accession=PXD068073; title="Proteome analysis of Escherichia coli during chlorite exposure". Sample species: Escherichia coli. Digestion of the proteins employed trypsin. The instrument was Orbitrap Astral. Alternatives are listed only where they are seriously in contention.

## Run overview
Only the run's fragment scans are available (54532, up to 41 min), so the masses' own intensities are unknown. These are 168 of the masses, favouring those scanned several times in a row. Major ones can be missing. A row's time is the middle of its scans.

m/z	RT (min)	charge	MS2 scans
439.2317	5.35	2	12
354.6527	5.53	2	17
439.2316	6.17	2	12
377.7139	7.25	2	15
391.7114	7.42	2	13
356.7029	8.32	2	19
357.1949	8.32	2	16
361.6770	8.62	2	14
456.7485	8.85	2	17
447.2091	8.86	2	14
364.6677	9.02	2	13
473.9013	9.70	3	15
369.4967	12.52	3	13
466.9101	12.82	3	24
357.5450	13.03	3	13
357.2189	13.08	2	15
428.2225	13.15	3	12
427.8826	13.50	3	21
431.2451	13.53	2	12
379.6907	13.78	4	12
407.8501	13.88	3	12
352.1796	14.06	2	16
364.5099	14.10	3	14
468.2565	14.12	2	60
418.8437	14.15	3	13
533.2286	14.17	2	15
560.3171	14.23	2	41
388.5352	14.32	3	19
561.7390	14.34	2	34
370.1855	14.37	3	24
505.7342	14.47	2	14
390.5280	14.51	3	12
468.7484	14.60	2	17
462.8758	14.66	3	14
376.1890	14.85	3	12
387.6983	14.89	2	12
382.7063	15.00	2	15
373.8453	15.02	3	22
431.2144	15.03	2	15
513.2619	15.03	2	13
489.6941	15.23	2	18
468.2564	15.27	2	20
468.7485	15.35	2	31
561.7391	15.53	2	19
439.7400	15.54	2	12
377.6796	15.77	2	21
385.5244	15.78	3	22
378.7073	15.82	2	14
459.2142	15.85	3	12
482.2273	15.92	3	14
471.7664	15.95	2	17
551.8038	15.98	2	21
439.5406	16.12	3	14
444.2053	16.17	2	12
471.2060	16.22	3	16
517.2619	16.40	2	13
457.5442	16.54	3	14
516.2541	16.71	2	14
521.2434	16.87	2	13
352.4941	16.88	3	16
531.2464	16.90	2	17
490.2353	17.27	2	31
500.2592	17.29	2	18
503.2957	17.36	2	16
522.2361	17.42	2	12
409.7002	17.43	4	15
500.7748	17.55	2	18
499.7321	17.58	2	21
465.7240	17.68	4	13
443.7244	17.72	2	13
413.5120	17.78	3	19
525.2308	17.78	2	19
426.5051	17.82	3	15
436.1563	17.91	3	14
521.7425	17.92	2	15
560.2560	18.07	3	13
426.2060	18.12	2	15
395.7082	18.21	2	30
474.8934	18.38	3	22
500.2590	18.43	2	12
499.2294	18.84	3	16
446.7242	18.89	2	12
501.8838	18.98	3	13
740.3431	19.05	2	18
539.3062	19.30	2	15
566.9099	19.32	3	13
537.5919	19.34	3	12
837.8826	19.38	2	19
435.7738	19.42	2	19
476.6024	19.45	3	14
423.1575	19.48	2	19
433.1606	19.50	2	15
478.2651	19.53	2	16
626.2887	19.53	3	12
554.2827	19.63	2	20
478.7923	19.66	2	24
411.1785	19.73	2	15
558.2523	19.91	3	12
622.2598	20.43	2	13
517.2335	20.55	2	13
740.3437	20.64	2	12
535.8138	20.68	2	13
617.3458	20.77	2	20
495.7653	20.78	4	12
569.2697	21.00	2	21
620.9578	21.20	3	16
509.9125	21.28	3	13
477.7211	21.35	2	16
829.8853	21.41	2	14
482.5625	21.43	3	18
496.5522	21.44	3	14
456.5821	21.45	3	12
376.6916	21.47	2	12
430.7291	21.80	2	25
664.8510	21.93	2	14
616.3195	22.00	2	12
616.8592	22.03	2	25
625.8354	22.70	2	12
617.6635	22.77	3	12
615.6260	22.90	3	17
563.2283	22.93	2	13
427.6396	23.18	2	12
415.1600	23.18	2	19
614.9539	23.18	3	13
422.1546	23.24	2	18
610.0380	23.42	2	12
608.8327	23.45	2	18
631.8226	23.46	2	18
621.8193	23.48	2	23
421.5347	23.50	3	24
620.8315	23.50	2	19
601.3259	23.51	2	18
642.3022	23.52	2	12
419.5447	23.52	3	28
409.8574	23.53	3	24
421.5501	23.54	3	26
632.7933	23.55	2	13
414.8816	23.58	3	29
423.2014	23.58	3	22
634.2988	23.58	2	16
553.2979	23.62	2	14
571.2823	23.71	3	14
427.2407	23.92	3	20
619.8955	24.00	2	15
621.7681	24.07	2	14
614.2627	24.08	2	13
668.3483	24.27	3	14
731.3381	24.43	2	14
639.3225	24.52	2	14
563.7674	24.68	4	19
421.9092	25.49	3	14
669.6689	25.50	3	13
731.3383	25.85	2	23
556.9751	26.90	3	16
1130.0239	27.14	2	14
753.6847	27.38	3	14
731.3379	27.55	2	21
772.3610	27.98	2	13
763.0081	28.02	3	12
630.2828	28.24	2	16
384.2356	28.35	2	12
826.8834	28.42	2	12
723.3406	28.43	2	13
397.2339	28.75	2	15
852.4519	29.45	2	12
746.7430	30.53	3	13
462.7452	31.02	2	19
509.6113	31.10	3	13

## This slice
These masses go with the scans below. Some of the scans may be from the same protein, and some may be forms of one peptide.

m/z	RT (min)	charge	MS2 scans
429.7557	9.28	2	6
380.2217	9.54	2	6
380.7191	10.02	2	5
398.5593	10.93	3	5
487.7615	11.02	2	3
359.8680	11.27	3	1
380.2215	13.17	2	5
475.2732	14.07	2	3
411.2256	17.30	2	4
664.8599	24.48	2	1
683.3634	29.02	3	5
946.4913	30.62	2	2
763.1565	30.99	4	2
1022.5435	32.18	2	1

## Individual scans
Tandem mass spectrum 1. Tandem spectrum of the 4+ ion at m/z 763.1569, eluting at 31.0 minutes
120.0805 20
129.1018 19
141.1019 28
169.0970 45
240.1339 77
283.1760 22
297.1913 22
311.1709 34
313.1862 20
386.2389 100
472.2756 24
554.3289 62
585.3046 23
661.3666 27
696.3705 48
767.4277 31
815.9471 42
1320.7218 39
Identified fragments: y4 = 386.24; y6 +PA = 554.33; y7++ +A = 313.19; y14 = 1320.72; y18++ = 815.95; b5 = 472.28; y1-H2O = 129.10; b6-H2O = 585.30; internal AP-CO = 141.10; internal AP = 169.10; internal AAP = 240.13; internal PAK = 297.19; internal AAPA = 311.17; imm(F) = 120.08
Likeliest peptide: TGSLIMIFEVEGAAPAAAPAKQEAAAPAPAAK
Match probability: 0.60
Runners-up: anything else - 0.40
Protein: Dihydrolipoyllysine-residue acetyltransferase component of pyruvate dehydrogenase complex (aceF, P06959), if the peptide is right

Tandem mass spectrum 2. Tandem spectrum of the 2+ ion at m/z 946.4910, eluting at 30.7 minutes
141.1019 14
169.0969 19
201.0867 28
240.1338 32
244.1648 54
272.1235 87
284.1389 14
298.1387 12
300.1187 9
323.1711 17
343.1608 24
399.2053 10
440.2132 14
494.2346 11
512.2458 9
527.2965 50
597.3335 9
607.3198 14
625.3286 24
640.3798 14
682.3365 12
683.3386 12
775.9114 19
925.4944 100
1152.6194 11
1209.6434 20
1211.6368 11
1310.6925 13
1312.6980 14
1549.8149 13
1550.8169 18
Identified fragments: y2 +PK = 244.16; y4 +PW = 527.30; y5 +L = 640.38; y8 +PGM = 925.49; y11 +GGI = 1152.62; y12 +G = 1209.64; y13 +T = 1310.69; y16 +PAA = 1549.81; b2 +AE = 201.09; b3 +A = 272.12; b4 +A = 343.16; b5 +P = 440.21; b8 +AAT = 683.34; internal AP-CO = 141.10; internal AP = 169.10; internal AAP = 240.13; internal PW = 284.14; internal IPGM = 399.21; internal PGMLPW = 682.34; y16 isotope = 1550.82
Likeliest peptide: AEAAPAATGGGIPGMLPWPK
Match probability: 0.99
Protein: Dihydrolipoyllysine-residue acetyltransferase component of pyruvate dehydrogenase complex (aceF, P06959)

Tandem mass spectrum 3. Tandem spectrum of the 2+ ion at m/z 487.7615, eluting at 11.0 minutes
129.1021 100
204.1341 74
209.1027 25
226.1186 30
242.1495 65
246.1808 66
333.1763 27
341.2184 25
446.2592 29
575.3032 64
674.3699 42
Identified fragments: y2 +GK = 204.13; y3 +E = 333.18; y4 +L = 446.26; y5 +E = 575.30; y6 +V = 674.37; y1-H2O = 129.10
Likeliest peptide: GDKVELEGK
Match probability: 0.99
Protein: Integration host factor subunit beta (ihfB, P0A6Y3)

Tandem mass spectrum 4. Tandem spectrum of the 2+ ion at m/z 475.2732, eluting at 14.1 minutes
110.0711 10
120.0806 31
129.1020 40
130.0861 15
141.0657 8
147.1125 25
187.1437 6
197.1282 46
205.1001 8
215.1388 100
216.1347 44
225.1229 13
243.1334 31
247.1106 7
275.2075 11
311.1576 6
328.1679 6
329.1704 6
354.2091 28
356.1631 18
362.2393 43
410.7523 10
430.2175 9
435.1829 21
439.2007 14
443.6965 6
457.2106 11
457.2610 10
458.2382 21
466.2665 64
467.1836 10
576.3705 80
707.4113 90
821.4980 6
Identified fragments: y1 +K = 147.11; y2 +K = 275.21; y3 +S = 362.24; y5 +TI = 576.37; y6 +M = 707.41; y6++ = 354.21; y7++ +L = 410.75; b2 +EL = 243.13; y1-H2O = 129.10; y1-NH3 = 130.09; b2-H2O = 225.12; b3-H2O = 356.16; b4-H2O = 457.21; a2 = 215.14; p-H2O++ = 466.27; internal SK = 216.13
Likeliest peptide: ELMTISKK
Match probability: 0.98
Protein: Dihydrolipoyllysine-residue acetyltransferase component of pyruvate dehydrogenase complex (aceF, P06959)

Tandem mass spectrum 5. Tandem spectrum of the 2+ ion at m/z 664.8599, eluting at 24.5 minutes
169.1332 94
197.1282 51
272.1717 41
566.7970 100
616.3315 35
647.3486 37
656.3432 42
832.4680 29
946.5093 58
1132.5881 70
Identified fragments: y2 +PR = 272.17; y5 +EFV = 647.35; y7 +GK = 832.47; y8 +N = 946.51; y9 +W = 1132.59; y9++ = 566.80; y10++ +V = 616.33; b2 +PV = 197.13; a2 = 169.13; p-NH3++ = 656.34
Likeliest peptide: PVWNGKEFVPR
Match probability: 0.99
Protein: Dihydrolipoyllysine-residue acetyltransferase component of pyruvate dehydrogenase complex (aceF, P06959)

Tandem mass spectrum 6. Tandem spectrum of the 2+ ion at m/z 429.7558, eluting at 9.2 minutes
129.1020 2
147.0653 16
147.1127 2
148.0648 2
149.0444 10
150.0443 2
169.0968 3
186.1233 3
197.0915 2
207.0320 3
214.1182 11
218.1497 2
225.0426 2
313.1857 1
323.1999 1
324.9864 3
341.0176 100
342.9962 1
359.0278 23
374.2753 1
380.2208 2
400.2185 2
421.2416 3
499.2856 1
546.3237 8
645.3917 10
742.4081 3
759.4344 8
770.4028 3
Identified fragments: y1 +K = 147.11; y3 +KV = 374.28; y5 +GD = 546.32; y6 +V = 645.39; y6++ = 323.20; y7 +N = 759.43; y7++ = 380.22; b2 +VN = 214.12; b3 +V = 313.19; y1-H2O = 129.10; y7-NH3 = 742.41; b2-NH3 = 197.09; a2 = 186.12; p-NH3++ = 421.24; internal VGDK = 400.22
Likeliest peptide: VNVGDKVK
Match probability: 0.99
Protein: Dihydrolipoyllysine-residue acetyltransferase component of pyruvate dehydrogenase complex (aceF, P06959)

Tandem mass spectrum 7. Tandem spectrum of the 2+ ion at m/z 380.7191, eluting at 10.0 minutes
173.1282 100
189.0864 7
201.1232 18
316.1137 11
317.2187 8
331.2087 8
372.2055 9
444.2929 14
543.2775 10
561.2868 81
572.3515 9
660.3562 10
Identified fragments: y3 +VGR = 331.21; y4 +I = 444.29; y5 +Q = 572.35; b2 +TS = 189.09; p-NH3++ = 372.21
Likeliest peptide: TSQIVGR
Match probability: 0.99
Protein: Ribonuclease R (rnr, P21499)

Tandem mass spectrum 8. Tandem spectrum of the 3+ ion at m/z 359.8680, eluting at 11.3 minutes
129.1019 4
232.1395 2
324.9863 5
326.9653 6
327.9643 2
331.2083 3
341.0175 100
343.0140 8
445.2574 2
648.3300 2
Identified fragments: y2 +GR = 232.14; y3 +V = 331.21; y6 +DTT = 648.33; y8++ +LK = 445.26
Likeliest peptide: TSLKDTTVGR
Match probability: 0.90
Protein: DNA-directed RNA polymerase subunit beta' (rpoC, P0A8T8)

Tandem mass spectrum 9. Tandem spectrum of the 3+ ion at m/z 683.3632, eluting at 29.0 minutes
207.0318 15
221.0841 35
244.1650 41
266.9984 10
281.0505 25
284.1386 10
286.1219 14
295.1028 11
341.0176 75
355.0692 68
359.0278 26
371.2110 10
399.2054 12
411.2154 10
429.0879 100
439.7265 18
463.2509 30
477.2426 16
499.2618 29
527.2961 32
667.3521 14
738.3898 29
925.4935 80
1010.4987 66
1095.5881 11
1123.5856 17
Against scan 2, the neutral mass is about 156.10 Da heavier. The peaks in common include that scan's y2, y4 and y8. Moved by the same mass: that scan's b4 to 499.26 (b5 here).
Identified fragments: y2 +PK = 244.17; y4 +PW = 527.30; y8 = 925.49; y8++ = 463.25; b5 = 499.26; b7 +PA = 667.35; b8 +A = 738.39; b11++ +TGG = 477.24; b12 +G = 1010.50; b13 +I = 1123.59; b9-H2O++ = 411.22; b10-H2O++ = 439.73; a13 = 1095.59; internal PW = 284.14; internal PGM = 286.12; internal IPGM = 399.21
Likeliest peptide: RAEAAPAATGGGIPGMLPWPK
Match probability: 0.90
Protein: Dihydrolipoyllysine-residue acetyltransferase component of pyruvate dehydrogenase complex (aceF, P06959)

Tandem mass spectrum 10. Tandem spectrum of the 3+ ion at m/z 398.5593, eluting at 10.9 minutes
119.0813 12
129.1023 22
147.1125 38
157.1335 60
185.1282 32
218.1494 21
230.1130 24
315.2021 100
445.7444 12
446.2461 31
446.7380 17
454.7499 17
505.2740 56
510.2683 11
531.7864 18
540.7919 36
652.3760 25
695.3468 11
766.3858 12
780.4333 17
Identified fragments: y1 +K = 147.11; y2 +A = 218.15; y3 +P = 315.20; y6 +SHI = 652.38; y7 +Q = 780.43; y8++ +Q = 454.75; y9++ +T = 505.27; y10++ +A = 540.79; b2 +LA = 185.13; b7 = 766.39; y1-H2O = 129.10; y8-H2O++ = 445.74; y10-H2O++ = 531.79; a2 = 157.13; internal TQ = 230.11
Likeliest peptide: LATQQSHIPAK
Match probability: 0.99
Protein: Integration host factor subunit beta (ihfB, P0A6Y3)

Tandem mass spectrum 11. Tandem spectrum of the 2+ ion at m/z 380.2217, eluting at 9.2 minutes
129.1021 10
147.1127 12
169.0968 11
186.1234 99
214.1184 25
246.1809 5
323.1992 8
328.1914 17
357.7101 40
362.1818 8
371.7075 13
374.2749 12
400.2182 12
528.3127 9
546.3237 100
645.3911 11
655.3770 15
Compared with scan 6, this peptide measures about 99.07 Da lighter. Recurring here: scan 6's y1, y3, y5, y6 and y6++. Shifted by that mass: scan 6's b3 to 214.12 (b2 here).
Identified fragments: y1 +K = 147.11; y2 +V = 246.18; y3 +K = 374.27; y5 +GD = 546.32; y6 +V = 645.39; y6++ = 323.20; b2 +NV = 214.12; y1-H2O = 129.10; y5-H2O = 528.31; a2 = 186.12; p-NH3++ = 371.71; internal VGDK = 400.22
Likeliest peptide: NVGDKVK
Match probability: 0.99
Protein: Dihydrolipoyllysine-residue acetyltransferase component of pyruvate dehydrogenase complex (aceF, P06959)

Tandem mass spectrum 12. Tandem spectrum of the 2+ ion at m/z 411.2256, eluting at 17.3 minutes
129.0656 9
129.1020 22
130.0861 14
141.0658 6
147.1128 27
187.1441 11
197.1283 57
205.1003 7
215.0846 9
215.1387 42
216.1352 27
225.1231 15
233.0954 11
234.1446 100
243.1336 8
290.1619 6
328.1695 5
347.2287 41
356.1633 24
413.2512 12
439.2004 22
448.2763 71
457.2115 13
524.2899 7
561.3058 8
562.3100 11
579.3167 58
Against scan 4, this peptide measures about 128.10 Da lighter. The peaks in common include scan 4's b2 and y1. Moved by the same mass, divided by the ion's charge: scan 4's y3 to 234.14 (y2 here), y5 to 448.28 (y4 here), y6 to 579.32 (y5 here), y6++ to 290.16 (y5++ here).
Identified fragments: y1 +K = 147.11; y2 +S = 234.14; y3 +I = 347.23; y4 +T = 448.28; y5 +M = 579.32; y5++ = 290.16; b2 +EL = 243.13; y1-H2O = 129.10; y1-NH3 = 130.09; y2-H2O = 216.14; y5-H2O = 561.31; b2-H2O = 225.12; b3-H2O = 356.16; b4-H2O = 457.21; a2 = 215.14; internal MT-CO = 205.10; internal MT-H2O = 215.08; internal MT = 233.10
Likeliest peptide: ELMTISK
Match probability: 0.99
Protein: Dihydrolipoyllysine-residue acetyltransferase component of pyruvate dehydrogenase complex (aceF, P06959)

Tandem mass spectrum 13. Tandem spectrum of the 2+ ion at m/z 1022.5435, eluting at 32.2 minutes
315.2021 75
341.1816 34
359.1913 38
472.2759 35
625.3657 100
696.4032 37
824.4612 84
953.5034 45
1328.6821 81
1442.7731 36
Identified fragments: y3 +PAK = 315.20; y7 = 625.37; y8 +A = 696.40; y10 +GA = 824.46; y11 +E = 953.50; y14 +FEV = 1328.68; b4 = 359.19; b5 +I = 472.28; b4-H2O = 341.18
Likeliest peptide: TGSLIMIFEVEGAAPAAAPAK
Match probability: 0.90
Protein: Dihydrolipoyllysine-residue acetyltransferase component of pyruvate dehydrogenase complex (aceF, P06959)

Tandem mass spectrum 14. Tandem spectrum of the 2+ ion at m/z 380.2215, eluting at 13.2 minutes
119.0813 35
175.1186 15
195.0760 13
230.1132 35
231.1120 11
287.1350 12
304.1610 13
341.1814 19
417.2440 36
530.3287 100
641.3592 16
Identified fragments: y1 +R = 175.12; y2 +E = 304.16; y3 +I = 417.24; y4 +I = 530.33; b3 +TGA = 230.11; y2-NH3 = 287.14; y6-NH3 = 641.36
Likeliest peptide: TGAIIER
Match probability: 0.99
Protein: UPF0225 protein YchJ (ychJ, Q8XDB3)

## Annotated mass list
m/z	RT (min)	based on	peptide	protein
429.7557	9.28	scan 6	VNVGDKVK	aceF
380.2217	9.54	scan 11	NVGDKVK	aceF
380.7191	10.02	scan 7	TSQIVGR	rnr
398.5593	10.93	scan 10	LATQQSHIPAK	ihfB
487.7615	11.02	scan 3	GDKVELEGK	ihfB
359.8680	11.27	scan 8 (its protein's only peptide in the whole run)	TSLKDTTVGR	rpoC (rests on one peptide)
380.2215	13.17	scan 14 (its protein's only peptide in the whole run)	TGAIIER	ychJ (rests on one peptide)
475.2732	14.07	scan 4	ELMTISKK	aceF
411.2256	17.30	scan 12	ELMTISK	aceF
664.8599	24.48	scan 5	PVWNGKEFVPR	aceF
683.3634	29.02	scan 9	RAEAAPAATGGGIPGMLPWPK	aceF
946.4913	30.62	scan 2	AEAAPAATGGGIPGMLPWPK	aceF
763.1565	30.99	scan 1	TGSLIMIFEVEGAAPAAAPAKQEAAAPAPAAK (uncertain)	aceF, if the peptide is right
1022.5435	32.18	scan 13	TGSLIMIFEVEGAAPAAAPAK	aceF

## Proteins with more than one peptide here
- Scans 2, 4, 5, 6, 9, 11, 12 and 13: 8 peptides of Dihydrolipoyllysine-residue acetyltransferase component of pyruvate dehydrogenase complex (aceF, P06959). These scans cover residues 263-291, 371-391, 525-532 and 582-592 of its 630 residues. Scan 1 may belong here too.
- Scans 3 and 10: 2 peptides of Integration host factor subunit beta (ihfB, P0A6Y3). These scans cover residues 10-20 and 67-75 of its 94 residues.